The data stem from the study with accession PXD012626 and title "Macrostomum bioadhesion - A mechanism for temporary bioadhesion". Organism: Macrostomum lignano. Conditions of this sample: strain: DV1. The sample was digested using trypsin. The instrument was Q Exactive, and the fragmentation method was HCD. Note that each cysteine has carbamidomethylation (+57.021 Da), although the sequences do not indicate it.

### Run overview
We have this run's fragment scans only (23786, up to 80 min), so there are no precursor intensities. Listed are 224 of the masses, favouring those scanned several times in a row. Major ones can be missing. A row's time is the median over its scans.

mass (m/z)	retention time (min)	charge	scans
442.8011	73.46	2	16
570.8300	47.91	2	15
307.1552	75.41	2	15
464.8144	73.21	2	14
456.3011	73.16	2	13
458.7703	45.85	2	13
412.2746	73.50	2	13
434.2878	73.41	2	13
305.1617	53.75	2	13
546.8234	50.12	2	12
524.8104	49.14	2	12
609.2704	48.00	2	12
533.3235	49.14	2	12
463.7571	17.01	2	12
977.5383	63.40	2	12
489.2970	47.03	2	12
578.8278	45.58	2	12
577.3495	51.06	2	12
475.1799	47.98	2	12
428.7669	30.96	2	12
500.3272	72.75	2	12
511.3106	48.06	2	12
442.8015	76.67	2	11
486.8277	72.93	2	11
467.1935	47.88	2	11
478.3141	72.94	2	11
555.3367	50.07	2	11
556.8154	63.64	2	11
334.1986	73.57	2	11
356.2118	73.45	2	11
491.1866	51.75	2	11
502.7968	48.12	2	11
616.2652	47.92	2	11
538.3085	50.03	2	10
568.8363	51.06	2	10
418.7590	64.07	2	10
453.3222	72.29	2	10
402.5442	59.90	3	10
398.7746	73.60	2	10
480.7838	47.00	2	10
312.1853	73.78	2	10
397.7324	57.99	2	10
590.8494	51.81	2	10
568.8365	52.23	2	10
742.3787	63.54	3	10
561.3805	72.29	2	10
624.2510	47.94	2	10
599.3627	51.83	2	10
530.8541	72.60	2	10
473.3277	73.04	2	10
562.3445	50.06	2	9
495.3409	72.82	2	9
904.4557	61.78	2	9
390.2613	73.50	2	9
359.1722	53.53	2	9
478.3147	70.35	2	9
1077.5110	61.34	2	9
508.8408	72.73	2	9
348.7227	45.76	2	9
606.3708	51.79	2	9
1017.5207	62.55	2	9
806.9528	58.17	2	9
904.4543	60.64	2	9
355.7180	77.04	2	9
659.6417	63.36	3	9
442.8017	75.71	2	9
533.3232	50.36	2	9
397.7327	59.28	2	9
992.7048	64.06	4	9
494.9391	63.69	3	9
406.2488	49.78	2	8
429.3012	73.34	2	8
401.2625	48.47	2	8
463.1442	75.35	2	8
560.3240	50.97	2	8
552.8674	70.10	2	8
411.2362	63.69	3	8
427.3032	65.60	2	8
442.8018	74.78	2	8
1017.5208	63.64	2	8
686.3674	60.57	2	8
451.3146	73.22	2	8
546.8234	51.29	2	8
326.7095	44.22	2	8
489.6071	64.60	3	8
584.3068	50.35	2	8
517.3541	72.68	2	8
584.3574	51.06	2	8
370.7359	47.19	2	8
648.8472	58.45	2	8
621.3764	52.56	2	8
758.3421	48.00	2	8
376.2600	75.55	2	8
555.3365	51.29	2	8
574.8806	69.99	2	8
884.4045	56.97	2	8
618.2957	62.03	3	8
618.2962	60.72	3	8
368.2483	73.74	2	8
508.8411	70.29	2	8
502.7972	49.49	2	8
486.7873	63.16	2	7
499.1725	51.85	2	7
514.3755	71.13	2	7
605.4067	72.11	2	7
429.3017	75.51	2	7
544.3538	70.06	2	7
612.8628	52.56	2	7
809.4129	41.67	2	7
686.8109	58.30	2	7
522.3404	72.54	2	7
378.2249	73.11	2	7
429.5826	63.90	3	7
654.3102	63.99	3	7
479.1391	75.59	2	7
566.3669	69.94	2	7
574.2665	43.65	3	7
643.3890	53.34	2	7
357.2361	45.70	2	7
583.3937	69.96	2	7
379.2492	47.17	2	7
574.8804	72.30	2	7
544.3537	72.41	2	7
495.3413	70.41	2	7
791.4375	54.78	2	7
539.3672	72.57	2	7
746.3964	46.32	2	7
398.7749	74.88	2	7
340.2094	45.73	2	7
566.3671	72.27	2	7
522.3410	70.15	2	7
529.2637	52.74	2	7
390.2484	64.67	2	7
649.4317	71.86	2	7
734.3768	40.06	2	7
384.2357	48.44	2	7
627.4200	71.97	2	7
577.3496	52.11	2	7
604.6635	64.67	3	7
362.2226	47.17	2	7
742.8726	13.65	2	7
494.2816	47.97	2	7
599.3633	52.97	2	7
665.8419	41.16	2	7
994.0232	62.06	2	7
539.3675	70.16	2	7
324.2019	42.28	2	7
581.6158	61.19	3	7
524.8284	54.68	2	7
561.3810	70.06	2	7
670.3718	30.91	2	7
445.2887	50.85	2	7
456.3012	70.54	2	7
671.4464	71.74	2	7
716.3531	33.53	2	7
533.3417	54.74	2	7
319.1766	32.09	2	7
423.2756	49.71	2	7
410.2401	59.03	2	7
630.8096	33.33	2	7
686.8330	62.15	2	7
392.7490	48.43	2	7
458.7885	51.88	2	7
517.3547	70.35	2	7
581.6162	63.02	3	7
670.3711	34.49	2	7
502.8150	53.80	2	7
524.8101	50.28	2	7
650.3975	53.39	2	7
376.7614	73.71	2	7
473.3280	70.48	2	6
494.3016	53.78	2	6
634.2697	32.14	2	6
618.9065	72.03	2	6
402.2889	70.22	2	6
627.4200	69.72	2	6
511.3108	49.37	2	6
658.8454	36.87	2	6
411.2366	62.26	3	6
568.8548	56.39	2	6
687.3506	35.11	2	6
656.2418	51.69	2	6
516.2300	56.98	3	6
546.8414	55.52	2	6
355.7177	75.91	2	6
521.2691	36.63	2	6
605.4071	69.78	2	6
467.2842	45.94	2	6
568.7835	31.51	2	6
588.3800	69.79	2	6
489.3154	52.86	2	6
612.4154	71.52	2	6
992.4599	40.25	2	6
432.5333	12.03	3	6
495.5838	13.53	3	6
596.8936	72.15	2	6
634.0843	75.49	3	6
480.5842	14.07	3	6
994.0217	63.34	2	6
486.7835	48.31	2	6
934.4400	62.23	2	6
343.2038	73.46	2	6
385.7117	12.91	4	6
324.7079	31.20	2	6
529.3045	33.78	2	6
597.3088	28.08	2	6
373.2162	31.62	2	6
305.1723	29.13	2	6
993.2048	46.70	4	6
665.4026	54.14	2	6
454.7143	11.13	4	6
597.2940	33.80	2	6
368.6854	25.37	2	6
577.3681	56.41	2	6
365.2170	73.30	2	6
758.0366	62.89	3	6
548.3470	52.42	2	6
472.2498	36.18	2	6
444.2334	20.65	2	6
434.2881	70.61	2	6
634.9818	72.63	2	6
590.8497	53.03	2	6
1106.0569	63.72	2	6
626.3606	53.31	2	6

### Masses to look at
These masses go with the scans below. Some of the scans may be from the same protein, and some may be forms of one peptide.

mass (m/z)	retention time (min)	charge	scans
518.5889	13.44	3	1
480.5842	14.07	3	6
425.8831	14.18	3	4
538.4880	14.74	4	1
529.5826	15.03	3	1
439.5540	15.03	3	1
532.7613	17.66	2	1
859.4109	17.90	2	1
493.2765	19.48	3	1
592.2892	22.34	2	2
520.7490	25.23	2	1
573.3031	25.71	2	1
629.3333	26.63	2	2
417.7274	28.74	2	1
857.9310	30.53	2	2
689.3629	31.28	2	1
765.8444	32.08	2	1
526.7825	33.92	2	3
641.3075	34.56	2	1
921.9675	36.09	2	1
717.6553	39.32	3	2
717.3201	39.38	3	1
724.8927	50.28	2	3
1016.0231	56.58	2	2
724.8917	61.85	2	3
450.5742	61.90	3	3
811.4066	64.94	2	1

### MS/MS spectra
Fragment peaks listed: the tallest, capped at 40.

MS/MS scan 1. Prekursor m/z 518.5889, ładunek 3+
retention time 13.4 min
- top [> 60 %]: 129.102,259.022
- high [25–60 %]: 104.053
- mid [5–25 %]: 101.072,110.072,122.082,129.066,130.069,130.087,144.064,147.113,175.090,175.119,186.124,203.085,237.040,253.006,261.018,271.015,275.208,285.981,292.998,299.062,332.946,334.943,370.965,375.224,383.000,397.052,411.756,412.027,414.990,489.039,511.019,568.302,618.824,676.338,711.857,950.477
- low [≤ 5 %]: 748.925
Likeliest peptide: MADTGKSDGTESVKK
Assignment confidence: 99%
Protein: Cylicin-2 (A0A1I8GQA9)
Assigned peaks: 147.113 (y1), 275.208 (y2), 950.477 (y9), 568.302 (y11^2+), 618.824 (y12^2+), 676.338 (y13^2+), 711.857 (y14^2+), 203.085 (b2), 129.102 (y1-18), 130.087 (y1-17), 175.090 (a2), 104.053 (imm. M)

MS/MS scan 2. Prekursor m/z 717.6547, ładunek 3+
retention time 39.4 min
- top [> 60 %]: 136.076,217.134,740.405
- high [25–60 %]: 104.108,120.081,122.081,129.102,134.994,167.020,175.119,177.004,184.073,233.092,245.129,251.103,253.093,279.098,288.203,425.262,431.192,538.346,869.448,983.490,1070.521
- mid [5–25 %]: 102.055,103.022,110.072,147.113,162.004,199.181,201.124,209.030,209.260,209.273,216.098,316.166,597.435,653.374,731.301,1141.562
Likeliest peptide: YDPFADEGNASNESDIHIR selected as M+1
Assignment confidence: 99%
Protein: SUI1 domain-containing protein (BOX15_Mlig023505g1, A0A267GTC3)
Assigned peaks: 175.119 (y1), 288.203 (y2), 425.262 (y3), 538.346 (y4), 653.374 (y5), 740.405 (y6), 869.448 (y7), 983.490 (y8), 1070.521 (y9), 1141.562 (y10), 279.098 (b2), 251.103 (a2), 217.134 (PF-28 internal), 245.129 (PF internal), 316.166 (PFA internal), 431.192 (DPFA internal), 102.055 (imm. E), 110.072 (imm. H), 120.081 (imm. F), 136.076 (imm. Y)

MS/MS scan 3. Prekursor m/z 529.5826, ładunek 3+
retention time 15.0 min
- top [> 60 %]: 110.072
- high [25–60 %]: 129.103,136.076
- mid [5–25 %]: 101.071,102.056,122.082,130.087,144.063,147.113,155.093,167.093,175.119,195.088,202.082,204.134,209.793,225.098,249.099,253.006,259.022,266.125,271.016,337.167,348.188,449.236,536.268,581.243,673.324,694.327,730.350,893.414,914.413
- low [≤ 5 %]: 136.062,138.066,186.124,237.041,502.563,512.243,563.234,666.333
Likeliest peptide: HQNSNLYGHSTGSGK
Assignment confidence: 99%
Protein: Triacylglycerol lipase (A0A1I8J9F0)
Assigned peaks: 147.113 (y1), 204.134 (y2), 348.188 (y4), 449.236 (y5), 536.268 (y6), 673.324 (y7), 337.167 (y7^2+), 730.350 (y8), 893.414 (y9), 266.125 (b2), 581.243 (b5), 694.327 (b6), 914.413 (b8), 129.103 (y1-18), 130.087 (y1-17), 186.124 (y2-18), 249.099 (b2-17), 225.098 (b4-18^2+), 563.234 (b5-18), 666.333 (a6), 167.093 (GH-28 internal), 195.088 (GH internal), 202.082 (NS internal), 101.071 (imm. Q), 110.072 (imm. H), 136.076 (imm. Y)

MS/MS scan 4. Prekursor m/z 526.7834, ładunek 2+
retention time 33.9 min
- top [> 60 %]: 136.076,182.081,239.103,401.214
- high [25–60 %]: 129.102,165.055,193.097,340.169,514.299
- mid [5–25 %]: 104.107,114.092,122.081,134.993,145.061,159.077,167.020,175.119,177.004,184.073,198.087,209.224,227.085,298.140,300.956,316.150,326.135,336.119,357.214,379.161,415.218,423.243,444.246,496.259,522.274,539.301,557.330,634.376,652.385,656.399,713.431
Likeliest peptide: LKDSLVASGY
Assignment confidence: 99%
Protein: Profilin (BOX15_Mlig021957g1, A0A267E4Y7)
Assigned peaks: 182.081 (y1), 239.103 (y2), 326.135 (y3), 357.214 (b3), 444.246 (b4), 557.330 (b5), 656.399 (b6), 379.161 (y4-18), 298.140 (DSL-18 internal), 316.150 (DSL internal), 415.218 (DSLV internal), 136.076 (imm. Y)

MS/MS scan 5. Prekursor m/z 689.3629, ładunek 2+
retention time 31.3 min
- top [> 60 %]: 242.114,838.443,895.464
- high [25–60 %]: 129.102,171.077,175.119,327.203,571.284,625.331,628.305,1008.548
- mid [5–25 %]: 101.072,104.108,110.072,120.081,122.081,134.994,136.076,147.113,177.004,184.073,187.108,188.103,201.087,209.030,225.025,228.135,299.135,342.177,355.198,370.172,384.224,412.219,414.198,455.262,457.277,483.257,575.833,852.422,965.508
Likeliest peptide: GAP[+15.9949]GALGPIGPP[+15.9949]GER
Assignment confidence: 70%
Protein: Fibrillar collagen NC1 domain-containing protein (BOX15_Mlig031998g1, A0A267E7W1), if the peptide is right
Assigned peaks: 175.119 (y1), 571.284 (y5), 628.305 (y6), 838.443 (y8), 895.464 (y9), 1008.548 (y10), 625.331 (y13^2+), 242.114 (b3), 299.135 (b4), 370.172 (b5), 483.257 (b6), 101.072 (a2), 342.177 (a5), 455.262 (a6), 171.077 (P[+15.9949]G internal), 355.198 (P[+15.9949]GAL internal), 412.219 (P[+15.9949]GALG internal)

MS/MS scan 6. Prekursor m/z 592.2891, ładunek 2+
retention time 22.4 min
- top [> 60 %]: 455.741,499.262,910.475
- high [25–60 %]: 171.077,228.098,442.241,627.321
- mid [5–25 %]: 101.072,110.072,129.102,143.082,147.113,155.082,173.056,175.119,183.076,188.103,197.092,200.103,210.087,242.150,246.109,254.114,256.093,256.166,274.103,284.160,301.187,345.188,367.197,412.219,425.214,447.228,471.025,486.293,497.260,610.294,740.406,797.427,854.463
Likeliest peptide: DGTP[+15.9949]GLQGPP[+15.9949]GR
Assignment confidence: 75%
Protein: Fibrillar collagen NC1 domain-containing protein (BOX15_Mlig031998g1, A0A267E7W1), if the peptide is right
Assigned peaks: 175.119 (y1), 345.188 (y3), 442.241 (y4), 499.262 (y5), 627.321 (y6), 740.406 (y7), 797.427 (y8), 910.475 (y9), 455.741 (y9^2+), 173.056 (b2), 274.103 (b3), 425.214 (y4-17), 610.294 (y6-17), 447.228 (y9-17^2+), 497.260 (y10-18^2+), 256.093 (b3-18), 246.109 (a3), 143.082 (P[+15.9949]G-28 internal), 155.082 (GP internal), 171.077 (P[+15.9949]G internal), 242.150 (LQ internal), 284.160 (P[+15.9949]GL internal), 412.219 (P[+15.9949]GLQ internal), 101.072 (imm. Q)

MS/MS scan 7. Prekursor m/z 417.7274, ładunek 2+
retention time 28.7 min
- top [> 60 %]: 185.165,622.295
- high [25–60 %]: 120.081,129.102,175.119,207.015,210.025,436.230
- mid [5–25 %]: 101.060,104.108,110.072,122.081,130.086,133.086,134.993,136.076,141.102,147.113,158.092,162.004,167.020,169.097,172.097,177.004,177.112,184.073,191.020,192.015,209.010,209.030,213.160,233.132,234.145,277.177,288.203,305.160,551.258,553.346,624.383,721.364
Likeliest peptide: LVADNFR
Assignment confidence: 99%
Protein: Coatomer subunit delta (A0A1I8HA26)
Assigned peaks: 175.119 (y1), 436.230 (y3), 551.258 (y4), 622.295 (y5), 721.364 (y6), 213.160 (b2), 158.092 (y1-17), 305.160 (y2-17), 185.165 (a2), 120.081 (imm. F)

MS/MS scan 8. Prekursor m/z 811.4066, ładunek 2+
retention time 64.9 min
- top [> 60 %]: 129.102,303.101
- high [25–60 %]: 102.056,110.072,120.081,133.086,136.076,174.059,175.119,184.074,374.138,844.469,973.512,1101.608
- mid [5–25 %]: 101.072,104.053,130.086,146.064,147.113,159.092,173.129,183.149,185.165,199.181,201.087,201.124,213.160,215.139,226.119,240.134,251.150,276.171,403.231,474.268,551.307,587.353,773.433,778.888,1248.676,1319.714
Likeliest peptide: [+42.0106]-MEAFKEAWLAIDR
Assignment confidence: 99%
Protein: EF-hand domain-containing protein (A0A1I8GCD0)
Assigned peaks: 175.119 (y1), 403.231 (y3), 474.268 (y4), 587.353 (y5), 773.433 (y6), 844.469 (y7), 973.512 (y8), 1101.608 (y9), 551.307 (y9^2+), 1248.676 (y10), 1319.714 (y11), 174.059 (b1), 303.101 (b2), 374.138 (b3), 146.064 (a1), 201.087 (EA internal), 276.171 (FK internal), 102.056 (imm. E), 104.053 (imm. M), 120.081 (imm. F), 159.092 (imm. W)

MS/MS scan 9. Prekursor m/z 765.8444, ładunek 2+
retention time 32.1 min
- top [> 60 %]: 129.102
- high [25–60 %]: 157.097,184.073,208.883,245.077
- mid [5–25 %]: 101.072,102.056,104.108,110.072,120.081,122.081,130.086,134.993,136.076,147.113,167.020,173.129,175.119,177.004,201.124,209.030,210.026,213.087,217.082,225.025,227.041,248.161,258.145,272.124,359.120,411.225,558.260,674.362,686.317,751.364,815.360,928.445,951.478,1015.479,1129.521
Likeliest peptide: none found
Several fragments fit a peptide of similar m/z: GVDENSIEQM[+15.9949]YTK, charge 2, m/z 765.35; its peaks: 147.113 (y1), 157.097 (b2), 248.161 (y2), 272.124 (b3), 411.225 (y3), 558.260 (y4), 686.317 (y5), 815.360 (y6), 928.445 (y7), 1015.479 (y8), 1129.521 (y9)

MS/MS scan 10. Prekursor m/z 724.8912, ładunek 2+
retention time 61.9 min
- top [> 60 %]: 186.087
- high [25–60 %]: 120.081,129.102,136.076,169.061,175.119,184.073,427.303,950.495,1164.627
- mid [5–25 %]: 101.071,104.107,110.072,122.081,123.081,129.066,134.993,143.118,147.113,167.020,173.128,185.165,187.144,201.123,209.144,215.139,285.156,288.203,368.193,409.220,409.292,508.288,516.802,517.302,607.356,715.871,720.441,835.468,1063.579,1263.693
Likeliest peptide: GQVTIDDLVVYAR
Assignment confidence: 99%
Protein: EF-hand domain-containing protein (A0A1I8GCD0)
Assigned peaks: 175.119 (y1), 409.220 (y3), 508.288 (y4), 607.356 (y5), 720.441 (y6), 835.468 (y7), 950.495 (y8), 1063.579 (y9), 1164.627 (y10), 1263.693 (y11), 186.087 (b2), 285.156 (b3), 169.061 (b2-17), 368.193 (b4-18), 173.128 (VT-28 internal), 187.144 (TI-28 internal), 201.123 (VT internal), 215.139 (TI internal), 101.071 (imm. Q), 136.076 (imm. Y)

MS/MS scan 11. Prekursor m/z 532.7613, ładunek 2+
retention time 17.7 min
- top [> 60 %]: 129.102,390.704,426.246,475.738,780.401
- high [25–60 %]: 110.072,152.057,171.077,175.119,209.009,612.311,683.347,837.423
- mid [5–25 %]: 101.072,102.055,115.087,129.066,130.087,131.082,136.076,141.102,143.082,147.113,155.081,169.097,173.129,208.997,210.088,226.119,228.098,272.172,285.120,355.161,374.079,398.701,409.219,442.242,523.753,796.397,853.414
Likeliest peptide: GGP[+15.9949]GPAGEPGPR
Assignment confidence: 75%
Protein: Fibrillar collagen NC1 domain-containing protein (BOX15_Mlig031998g1, A0A267E7W1), if the peptide is right
Assigned peaks: 175.119 (y1), 272.172 (y2), 426.246 (y4), 612.311 (y6), 683.347 (y7), 780.401 (y8), 390.704 (y8^2+), 837.423 (y9), 475.738 (y10^2+), 228.098 (b3), 285.120 (b4), 409.219 (y4-17), 210.088 (b3-18), 523.753 (precursor-18^2+), 101.072 (AG-28 internal), 129.066 (AG internal), 141.102 (PA-28 internal), 143.082 (GP[+15.9949]-28 internal), 155.081 (GP internal), 169.097 (PA internal), 171.077 (GP[+15.9949] internal), 226.119 (GPA internal), 355.161 (PAGE internal), 102.055 (imm. E)

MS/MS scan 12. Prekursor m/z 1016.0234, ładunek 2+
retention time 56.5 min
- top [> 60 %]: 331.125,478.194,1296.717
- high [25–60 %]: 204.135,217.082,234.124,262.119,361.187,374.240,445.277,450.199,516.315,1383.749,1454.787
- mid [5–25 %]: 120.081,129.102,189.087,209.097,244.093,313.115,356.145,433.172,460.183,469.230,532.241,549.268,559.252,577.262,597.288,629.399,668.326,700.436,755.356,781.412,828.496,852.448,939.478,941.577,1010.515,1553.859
Likeliest peptide: SENFVASPEELQALAAGIGK
Assignment confidence: 99%
Protein: Profilin (BOX15_Mlig021957g1, A0A267E4Y7)
Assigned peaks: 204.135 (y2), 374.240 (y4), 445.277 (y5), 516.315 (y6), 629.399 (y7), 700.436 (y8), 828.496 (y9), 941.577 (y10), 1296.717 (y13), 1383.749 (y14), 1454.787 (y15), 1553.859 (y16), 217.082 (b2), 331.125 (b3), 478.194 (b4), 577.262 (b5), 129.102 (y1-18), 313.115 (b3-18), 460.183 (b4-18), 559.252 (b5-18), 189.087 (a2), 450.199 (a4), 549.268 (a5), 234.124 (NF-28 internal), 244.093 (EN internal), 262.119 (NF internal), 356.145 (PEE internal), 361.187 (NFV internal), 469.230 (PEEL internal), 597.288 (PEELQ internal), 668.326 (PEELQA internal), 120.081 (imm. F)

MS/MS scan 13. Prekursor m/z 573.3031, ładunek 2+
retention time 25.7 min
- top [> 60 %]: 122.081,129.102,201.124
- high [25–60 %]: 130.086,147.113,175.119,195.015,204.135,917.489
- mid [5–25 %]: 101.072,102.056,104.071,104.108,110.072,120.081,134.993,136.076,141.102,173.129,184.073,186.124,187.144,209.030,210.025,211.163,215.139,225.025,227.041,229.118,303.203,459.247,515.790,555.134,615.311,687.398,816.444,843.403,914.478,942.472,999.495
Likeliest peptide: DLTERPMVGK
Assignment confidence: 99%
Protein: WSC domain-containing protein (BOX15_Mlig032065g1, A0A267G580)
Assigned peaks: 147.113 (y1), 204.135 (y2), 303.203 (y3), 687.398 (y6), 816.444 (y7), 917.489 (y8), 459.247 (y8^2+), 515.790 (y9^2+), 229.118 (b2), 615.311 (b5), 843.403 (b7), 942.472 (b8), 999.495 (b9), 129.102 (y1-18), 130.086 (y1-17), 186.124 (y2-18), 201.124 (a2), 914.478 (a8), 187.144 (LT-28 internal), 215.139 (LT internal), 102.056 (imm. E)

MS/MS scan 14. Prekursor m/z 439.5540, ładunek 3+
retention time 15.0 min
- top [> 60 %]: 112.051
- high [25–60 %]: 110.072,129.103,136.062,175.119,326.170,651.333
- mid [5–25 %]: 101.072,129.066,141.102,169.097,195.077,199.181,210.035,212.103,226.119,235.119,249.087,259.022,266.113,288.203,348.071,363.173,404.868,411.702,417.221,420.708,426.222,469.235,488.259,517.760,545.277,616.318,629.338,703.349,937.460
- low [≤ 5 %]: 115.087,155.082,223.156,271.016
Likeliest peptide: NPAPPHSAGAGGGAR
Assignment confidence: 99%
Protein: non-specific serine/threonine protein kinase (A0A1I8IY24)
Assigned peaks: 175.119 (y1), 417.221 (y5), 488.259 (y6), 545.277 (y7), 616.318 (y8), 703.349 (y9), 420.708 (y10^2+), 937.460 (y11), 469.235 (y11^2+), 517.760 (y12^2+), 212.103 (b2), 411.702 (y10-18^2+), 195.077 (b2-17), 266.113 (b3-17), 110.072 (imm. H)

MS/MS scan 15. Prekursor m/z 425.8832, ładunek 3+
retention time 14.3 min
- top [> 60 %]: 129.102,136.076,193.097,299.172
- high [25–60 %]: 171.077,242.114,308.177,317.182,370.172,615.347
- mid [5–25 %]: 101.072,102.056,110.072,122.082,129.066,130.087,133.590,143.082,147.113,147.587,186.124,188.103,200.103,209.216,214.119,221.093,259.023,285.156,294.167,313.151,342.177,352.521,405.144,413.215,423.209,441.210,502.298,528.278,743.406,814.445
Likeliest peptide: GYP[+15.9949]GAAGAP[+15.9949]GKP[+15.9949]GK
Assignment confidence: 70%
Protein: Fibrillar collagen NC1 domain-containing protein (BOX15_Mlig031998g1, A0A267E7W1), if the peptide is right
Assigned peaks: 147.113 (y1), 317.182 (y3), 502.298 (y5), 615.347 (y6), 308.177 (y6^2+), 743.406 (y8), 814.445 (y9), 528.278 (y12^2+), 352.521 (y12^3+), 221.093 (b2), 129.102 (y1-18), 130.087 (y1-17), 186.124 (y2-18), 299.172 (y3-18), 193.097 (a2), 101.072 (GA-28 internal), 129.066 (GA internal), 143.082 (AA internal), 171.077 (P[+15.9949]G internal), 200.103 (GAA internal), 242.114 (P[+15.9949]GA internal), 313.151 (P[+15.9949]GAA internal), 370.172 (P[+15.9949]GAAG internal), 441.210 (P[+15.9949]GAAGA internal), 136.076 (imm. Y)

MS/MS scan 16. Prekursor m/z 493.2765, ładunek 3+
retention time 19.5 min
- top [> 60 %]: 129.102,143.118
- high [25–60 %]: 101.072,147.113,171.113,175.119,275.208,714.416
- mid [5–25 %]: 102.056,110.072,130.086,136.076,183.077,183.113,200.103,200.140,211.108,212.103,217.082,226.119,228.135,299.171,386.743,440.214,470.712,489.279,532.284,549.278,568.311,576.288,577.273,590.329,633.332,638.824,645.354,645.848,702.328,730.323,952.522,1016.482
Likeliest peptide: AVQVQTHPNIDKK
Assignment confidence: 99%
Protein: Coatomer subunit delta (A0A1I8HA26)
Assigned peaks: 147.113 (y1), 275.208 (y2), 714.416 (y6), 952.522 (y8), 590.329 (y10^2+), 171.113 (b2), 299.171 (b3), 129.102 (y1-18), 130.086 (y1-17), 532.284 (y9-17^2+), 645.354 (y11-18^2+), 645.848 (y11-17^2+), 143.118 (a2), 200.140 (VQ-28 internal), 212.103 (PN internal), 228.135 (VQ internal), 440.214 (PNID internal), 568.311 (PNIDK internal), 101.072 (imm. Q), 110.072 (imm. H)

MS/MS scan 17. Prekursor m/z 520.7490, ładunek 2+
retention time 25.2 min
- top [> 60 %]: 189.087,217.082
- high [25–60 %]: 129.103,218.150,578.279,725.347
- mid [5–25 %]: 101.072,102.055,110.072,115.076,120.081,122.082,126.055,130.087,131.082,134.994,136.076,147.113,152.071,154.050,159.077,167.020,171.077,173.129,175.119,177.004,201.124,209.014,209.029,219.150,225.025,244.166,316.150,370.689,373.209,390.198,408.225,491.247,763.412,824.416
Likeliest peptide: SEVFSTGDAK
Assignment confidence: 99%
Protein: Small ribosomal subunit protein RACK1 (A0A1I8G4W9)
Assigned peaks: 147.113 (y1), 218.150 (y2), 390.198 (y4), 491.247 (y5), 578.279 (y6), 725.347 (y7), 824.416 (y8), 217.082 (b2), 316.150 (b3), 129.103 (y1-18), 130.087 (y1-17), 201.124 (y2-17), 189.087 (a2), 131.082 (TG-28 internal), 159.077 (TG internal), 102.055 (imm. E), 120.081 (imm. F)

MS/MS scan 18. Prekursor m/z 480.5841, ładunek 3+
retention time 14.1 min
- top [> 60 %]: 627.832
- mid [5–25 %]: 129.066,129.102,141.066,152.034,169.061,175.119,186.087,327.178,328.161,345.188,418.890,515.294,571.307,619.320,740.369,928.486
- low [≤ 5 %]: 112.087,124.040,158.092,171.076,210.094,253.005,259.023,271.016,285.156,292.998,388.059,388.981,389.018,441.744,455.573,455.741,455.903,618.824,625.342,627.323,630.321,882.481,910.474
Likeliest peptide: GQP[+15.9949]GRP[+15.9949]GKDGLP[+15.9949]GR
Assignment confidence: 75%
Protein: Fibrillar collagen NC1 domain-containing protein (BOX15_Mlig031998g1, A0A267E7W1), if the peptide is right
Assigned peaks: 175.119 (y1), 345.188 (y3), 515.294 (y5), 630.321 (y6), 928.486 (y9), 571.307 (y11^2+), 627.832 (y12^2+), 418.890 (y12^3+), 186.087 (b2), 327.178 (y3-18), 328.161 (y3-17), 910.474 (y9-18), 455.741 (y9-18^2+), 618.824 (y12-18^2+), 619.320 (y12-17^2+), 169.061 (b2-17), 158.092 (a2), 171.076 (P[+15.9949]G internal), 625.342 (P[+15.9949]GRP[+15.9949]GK internal), 112.087 (imm. R-17)

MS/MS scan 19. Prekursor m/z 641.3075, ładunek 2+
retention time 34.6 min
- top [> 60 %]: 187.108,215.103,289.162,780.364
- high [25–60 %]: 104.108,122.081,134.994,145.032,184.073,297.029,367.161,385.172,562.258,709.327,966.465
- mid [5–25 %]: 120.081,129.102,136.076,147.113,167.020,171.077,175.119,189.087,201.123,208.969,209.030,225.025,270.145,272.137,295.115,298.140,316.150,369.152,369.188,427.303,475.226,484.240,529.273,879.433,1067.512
Likeliest peptide: DVTSVAFSADNR
Assignment confidence: 99%
Protein: Small ribosomal subunit protein RACK1 (A0A1I8G4W9)
Assigned peaks: 175.119 (y1), 289.162 (y2), 475.226 (y4), 562.258 (y5), 709.327 (y6), 780.364 (y7), 879.433 (y8), 966.465 (y9), 1067.512 (y10), 215.103 (b2), 316.150 (b3), 272.137 (y2-17), 298.140 (b3-18), 385.172 (b4-18), 484.240 (b5-18), 187.108 (a2), 171.077 (TS-18 internal), 189.087 (TS internal), 201.123 (VT internal), 120.081 (imm. F)

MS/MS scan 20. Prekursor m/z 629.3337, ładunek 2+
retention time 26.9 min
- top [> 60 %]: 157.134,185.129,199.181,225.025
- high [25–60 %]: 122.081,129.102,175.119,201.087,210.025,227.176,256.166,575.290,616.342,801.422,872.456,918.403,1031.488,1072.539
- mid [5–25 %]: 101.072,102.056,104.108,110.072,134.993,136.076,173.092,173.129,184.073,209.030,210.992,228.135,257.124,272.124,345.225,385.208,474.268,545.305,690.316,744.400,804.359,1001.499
Likeliest peptide: LILNNDSANQR
Assignment confidence: 98%
Protein: RRM domain-containing protein (A0A1I8JFA7)
Assigned peaks: 175.119 (y1), 575.290 (y5), 690.316 (y6), 804.359 (y7), 918.403 (y8), 1031.488 (y9), 227.176 (b2), 199.181 (a2), 101.072 (imm. Q)
Likely interfering peptide: ALAEAGQAAEVAR, charge 2, m/z 628.83; its peaks: 185.129 (b2), 256.166 (b3), 345.225 (y3), 385.208 (b4), 474.268 (y4), 545.305 (y5), 616.342 (y6), 744.400 (y7), 801.422 (y8), 872.456 (y9), 1001.499 (y10), 1072.539 (y11)

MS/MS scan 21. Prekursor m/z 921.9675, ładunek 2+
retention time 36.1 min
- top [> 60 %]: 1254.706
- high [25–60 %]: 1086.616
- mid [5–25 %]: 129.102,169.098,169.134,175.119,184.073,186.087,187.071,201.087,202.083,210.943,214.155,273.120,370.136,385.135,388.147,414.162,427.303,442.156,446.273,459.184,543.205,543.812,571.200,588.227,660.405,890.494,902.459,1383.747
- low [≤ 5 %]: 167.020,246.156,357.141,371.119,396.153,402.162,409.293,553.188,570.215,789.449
Likeliest peptide: unidentified

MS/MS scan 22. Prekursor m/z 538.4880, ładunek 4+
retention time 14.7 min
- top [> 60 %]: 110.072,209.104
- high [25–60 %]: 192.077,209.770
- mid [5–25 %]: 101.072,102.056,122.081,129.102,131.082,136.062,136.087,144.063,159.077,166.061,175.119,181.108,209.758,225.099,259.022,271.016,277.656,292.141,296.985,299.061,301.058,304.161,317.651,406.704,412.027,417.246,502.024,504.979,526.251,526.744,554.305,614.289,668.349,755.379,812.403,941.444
Likeliest peptide: AHM[+15.9949]GTASDHSAQEGSNHLER
Assignment confidence: 98%
Protein: WSC domain-containing protein (BOX15_Mlig032065g1, A0A267G580)
Assigned peaks: 175.119 (y1), 304.161 (y2), 417.246 (y3), 554.305 (y4), 277.656 (y4^2+), 668.349 (y5), 755.379 (y6), 812.403 (y7), 406.704 (y7^2+), 941.444 (y8), 614.289 (y11^2+), 209.104 (b2), 526.251 (y9-18^2+), 526.744 (y9-17^2+), 292.141 (b3-64), 181.108 (a2), 131.082 (GT-28 internal), 159.077 (GT internal), 225.099 (HS internal), 101.072 (imm. Q), 102.056 (imm. E), 110.072 (imm. H)

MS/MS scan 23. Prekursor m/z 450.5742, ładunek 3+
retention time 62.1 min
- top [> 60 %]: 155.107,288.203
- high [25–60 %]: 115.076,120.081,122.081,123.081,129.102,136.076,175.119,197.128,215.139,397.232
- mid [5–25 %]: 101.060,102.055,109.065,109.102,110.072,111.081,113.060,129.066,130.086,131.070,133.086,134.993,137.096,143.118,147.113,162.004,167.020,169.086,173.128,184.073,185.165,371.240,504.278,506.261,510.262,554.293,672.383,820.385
Likeliest peptide: unassigned

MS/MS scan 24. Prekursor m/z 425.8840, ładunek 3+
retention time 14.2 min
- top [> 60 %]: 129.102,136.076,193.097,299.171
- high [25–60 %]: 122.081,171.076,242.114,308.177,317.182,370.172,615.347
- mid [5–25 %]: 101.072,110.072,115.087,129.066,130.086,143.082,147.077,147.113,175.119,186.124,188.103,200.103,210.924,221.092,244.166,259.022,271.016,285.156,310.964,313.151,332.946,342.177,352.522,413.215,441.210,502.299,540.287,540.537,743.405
Likeliest peptide: GYP[+15.9949]GAAGAP[+15.9949]GKP[+15.9949]GK
Assignment confidence: 35%
Protein: Fibrillar collagen NC1 domain-containing protein (BOX15_Mlig031998g1, A0A267E7W1), if the peptide is right
Assigned peaks: 147.113 (y1), 317.182 (y3), 502.299 (y5), 615.347 (y6), 308.177 (y6^2+), 743.405 (y8), 352.522 (y12^3+), 221.092 (b2), 129.102 (y1-18), 130.086 (y1-17), 186.124 (y2-18), 299.171 (y3-18), 193.097 (a2), 101.072 (GA-28 internal), 115.087 (AA-28 internal), 129.066 (GA internal), 143.082 (AA internal), 171.076 (P[+15.9949]G internal), 200.103 (GAA internal), 242.114 (P[+15.9949]GA internal), 313.151 (P[+15.9949]GAA internal), 370.172 (P[+15.9949]GAAG internal), 441.210 (P[+15.9949]GAAGA internal), 136.076 (imm. Y)

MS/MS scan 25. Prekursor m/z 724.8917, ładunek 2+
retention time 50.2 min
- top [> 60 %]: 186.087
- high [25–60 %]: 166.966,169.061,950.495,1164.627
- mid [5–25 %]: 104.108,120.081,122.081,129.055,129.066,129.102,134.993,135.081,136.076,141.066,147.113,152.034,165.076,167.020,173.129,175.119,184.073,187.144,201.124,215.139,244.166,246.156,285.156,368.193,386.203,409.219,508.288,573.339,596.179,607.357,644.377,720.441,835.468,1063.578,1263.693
The same precursor as scan 10, but 12 min earlier. Recurring here: that scan's y4, y5, y6, y7, y8, y9, y10 and y11.
Likeliest peptide: GQVTIDDLVVYAR
Assignment confidence: 99%
Protein: EF-hand domain-containing protein (A0A1I8GCD0)
Assigned peaks: 175.119 (y1), 246.156 (y2), 409.219 (y3), 508.288 (y4), 607.357 (y5), 720.441 (y6), 835.468 (y7), 950.495 (y8), 1063.578 (y9), 1164.627 (y10), 1263.693 (y11), 186.087 (b2), 285.156 (b3), 386.203 (b4), 169.061 (b2-17), 368.193 (b4-18), 173.129 (VT-28 internal), 187.144 (TI-28 internal), 201.124 (VT internal), 215.139 (TI internal), 136.076 (imm. Y)

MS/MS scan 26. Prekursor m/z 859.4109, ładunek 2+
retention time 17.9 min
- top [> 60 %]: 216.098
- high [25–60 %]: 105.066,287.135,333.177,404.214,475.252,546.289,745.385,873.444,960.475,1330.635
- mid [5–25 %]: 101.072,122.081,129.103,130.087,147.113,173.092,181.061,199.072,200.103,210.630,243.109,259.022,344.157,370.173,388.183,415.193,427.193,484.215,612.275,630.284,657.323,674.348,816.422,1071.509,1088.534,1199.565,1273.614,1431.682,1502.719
Likeliest peptide: SQATGGQQSGAAQAAAGEK
Assignment confidence: 99%
Protein: Polyadenylate-binding protein (A0A1I8I3V7)
Assigned peaks: 147.113 (y1), 333.177 (y3), 404.214 (y4), 475.252 (y5), 546.289 (y6), 674.348 (y7), 745.385 (y8), 816.422 (y9), 873.444 (y10), 960.475 (y11), 1088.534 (y12), 1273.614 (y14), 1330.635 (y15), 1431.682 (y16), 1502.719 (y17), 216.098 (b2), 287.135 (b3), 388.183 (b4), 630.284 (b7), 129.103 (y1-18), 130.087 (y1-17), 657.323 (y7-17), 1071.509 (y12-17), 1199.565 (y13-17), 199.072 (b2-17), 370.173 (b4-18), 427.193 (b5-18), 484.215 (b6-18), 612.275 (b7-18), 173.092 (AT internal), 200.103 (QA internal), 243.109 (GGQ internal), 344.157 (QQS internal), 101.072 (imm. Q)

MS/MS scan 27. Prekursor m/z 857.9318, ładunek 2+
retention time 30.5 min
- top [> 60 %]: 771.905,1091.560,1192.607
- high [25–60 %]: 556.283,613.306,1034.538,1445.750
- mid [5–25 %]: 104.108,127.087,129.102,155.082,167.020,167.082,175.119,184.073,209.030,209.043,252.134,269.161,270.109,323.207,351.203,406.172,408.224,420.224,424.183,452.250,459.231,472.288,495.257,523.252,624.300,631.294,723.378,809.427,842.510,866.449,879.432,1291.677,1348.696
Likeliest peptide: DGPPGVTGPAGPVGPP[+15.9949]GNR
Assignment confidence: 70%
Protein: Fibrillar collagen NC1 domain-containing protein (BOX15_Mlig031998g1, A0A267E7W1), if the peptide is right
Assigned peaks: 175.119 (y1), 459.231 (y4), 556.283 (y5), 613.306 (y6), 809.427 (y8), 866.449 (y9), 1034.538 (y11), 1091.560 (y12), 1192.607 (y13), 1291.677 (y14), 1348.696 (y15), 1445.750 (y16), 723.378 (y16^2+), 771.905 (y17^2+), 270.109 (b3), 424.183 (b5), 523.252 (b6), 624.300 (b7), 406.172 (b5-18), 495.257 (a6), 127.087 (GP-28 internal), 155.082 (GP internal), 252.134 (GPP internal), 351.203 (PPGV internal), 452.250 (PPGVT internal)

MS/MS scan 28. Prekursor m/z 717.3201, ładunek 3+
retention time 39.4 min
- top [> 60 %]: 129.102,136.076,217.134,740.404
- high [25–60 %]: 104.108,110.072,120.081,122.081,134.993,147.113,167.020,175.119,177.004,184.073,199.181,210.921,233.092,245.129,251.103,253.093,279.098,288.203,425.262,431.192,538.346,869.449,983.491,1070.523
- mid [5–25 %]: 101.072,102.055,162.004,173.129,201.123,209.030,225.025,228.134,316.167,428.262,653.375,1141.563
Likeliest peptide: YDPFADEGNASNESDIHIR
Assignment confidence: 99%
Protein: SUI1 domain-containing protein (BOX15_Mlig023505g1, A0A267GTC3)
Assigned peaks: 175.119 (y1), 288.203 (y2), 425.262 (y3), 538.346 (y4), 653.375 (y5), 740.404 (y6), 869.449 (y7), 983.491 (y8), 1070.523 (y9), 1141.563 (y10), 279.098 (b2), 251.103 (a2), 217.134 (PF-28 internal), 245.129 (PF internal), 316.167 (PFA internal), 431.192 (DPFA internal), 102.055 (imm. E), 110.072 (imm. H), 120.081 (imm. F), 136.076 (imm. Y)

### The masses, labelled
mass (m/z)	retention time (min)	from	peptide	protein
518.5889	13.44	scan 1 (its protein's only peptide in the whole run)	MADTGKSDGTESVKK	Cylicin-2 (A0A1I8GQA9) (rests on one peptide)
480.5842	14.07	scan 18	GQP[+15.9949]GRP[+15.9949]GKDGLP[+15.9949]GR (uncertain)	Fibrillar collagen NC1 domain-containing protein (A0A267E7W1), if the peptide is right
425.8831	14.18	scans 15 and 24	GYP[+15.9949]GAAGAP[+15.9949]GKP[+15.9949]GK (uncertain)	Fibrillar collagen NC1 domain-containing protein (A0A267E7W1), if the peptide is right
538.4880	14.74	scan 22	AHM[+15.9949]GTASDHSAQEGSNHLER	WSC domain-containing protein (A0A267G580)
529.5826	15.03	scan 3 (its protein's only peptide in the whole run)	HQNSNLYGHSTGSGK	Triacylglycerol lipase (A0A1I8J9F0) (rests on one peptide)
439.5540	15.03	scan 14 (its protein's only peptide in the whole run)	NPAPPHSAGAGGGAR	non-specific serine/threonine protein kinase (A0A1I8IY24) (rests on one peptide)
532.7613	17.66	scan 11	GGP[+15.9949]GPAGEPGPR (uncertain)	Fibrillar collagen NC1 domain-containing protein (A0A267E7W1), if the peptide is right
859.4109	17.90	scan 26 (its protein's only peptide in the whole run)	SQATGGQQSGAAQAAAGEK	Polyadenylate-binding protein (A0A1I8I3V7) (rests on one peptide)
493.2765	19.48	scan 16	AVQVQTHPNIDKK	Coatomer subunit delta (A0A1I8HA26)
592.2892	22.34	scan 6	DGTP[+15.9949]GLQGPP[+15.9949]GR (uncertain)	Fibrillar collagen NC1 domain-containing protein (A0A267E7W1), if the peptide is right
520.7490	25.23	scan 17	SEVFSTGDAK	Small ribosomal subunit protein RACK1 (A0A1I8G4W9)
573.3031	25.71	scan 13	DLTERPMVGK	WSC domain-containing protein (A0A267G580)
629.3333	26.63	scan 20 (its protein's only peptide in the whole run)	LILNNDSANQR	RRM domain-containing protein (A0A1I8JFA7) (rests on one peptide)
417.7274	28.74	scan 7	LVADNFR	Coatomer subunit delta (A0A1I8HA26)
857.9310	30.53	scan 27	DGPPGVTGPAGPVGPP[+15.9949]GNR (uncertain)	Fibrillar collagen NC1 domain-containing protein (A0A267E7W1), if the peptide is right
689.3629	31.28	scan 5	GAP[+15.9949]GALGPIGPP[+15.9949]GER (uncertain)	Fibrillar collagen NC1 domain-containing protein (A0A267E7W1), if the peptide is right
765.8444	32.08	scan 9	not assigned	-
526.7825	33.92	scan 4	LKDSLVASGY	Profilin (A0A267E4Y7)
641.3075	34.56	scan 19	DVTSVAFSADNR	Small ribosomal subunit protein RACK1 (A0A1I8G4W9)
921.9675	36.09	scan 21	not assigned	-
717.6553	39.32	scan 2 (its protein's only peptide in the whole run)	YDPFADEGNASNESDIHIR selected as M+1	SUI1 domain-containing protein (A0A267GTC3) (rests on one peptide)
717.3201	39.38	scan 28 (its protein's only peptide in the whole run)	YDPFADEGNASNESDIHIR	SUI1 domain-containing protein (A0A267GTC3) (rests on one peptide)
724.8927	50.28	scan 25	GQVTIDDLVVYAR	EF-hand domain-containing protein (A0A1I8GCD0)
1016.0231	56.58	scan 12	SENFVASPEELQALAAGIGK	Profilin (A0A267E4Y7)
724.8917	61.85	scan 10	GQVTIDDLVVYAR	EF-hand domain-containing protein (A0A1I8GCD0)
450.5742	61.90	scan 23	not assigned	-
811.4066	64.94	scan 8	[+42.0106]-MEAFKEAWLAIDR	EF-hand domain-containing protein (A0A1I8GCD0)

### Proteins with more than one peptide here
- Scans 4 and 12: 2 peptides of Profilin (BOX15_Mlig021957g1, A0A267E4Y7). These scans cover residues 35-54 and 130-139 of its 139 residues.
- Scans 7 and 16: 2 peptides of Coatomer subunit delta (A0A1I8HA26). These scans cover residues 3496-3508 and 3679-3685 of its 4135 residues.
- Scans 8, 10 and 25: 2 peptides of EF-hand domain-containing protein (A0A1I8GCD0). These scans cover residues 1-13 and 17-29 of its 171 residues.
- Scans 13 and 22: 2 peptides of WSC domain-containing protein (BOX15_Mlig032065g1, A0A267G580). These scans cover residues 406-425 and 652-661 of its 1483 residues.
- Scans 17 and 19: 2 peptides of Small ribosomal subunit protein RACK1 (A0A1I8G4W9). These scans cover residues 106-117 and 271-280 of its 319 residues.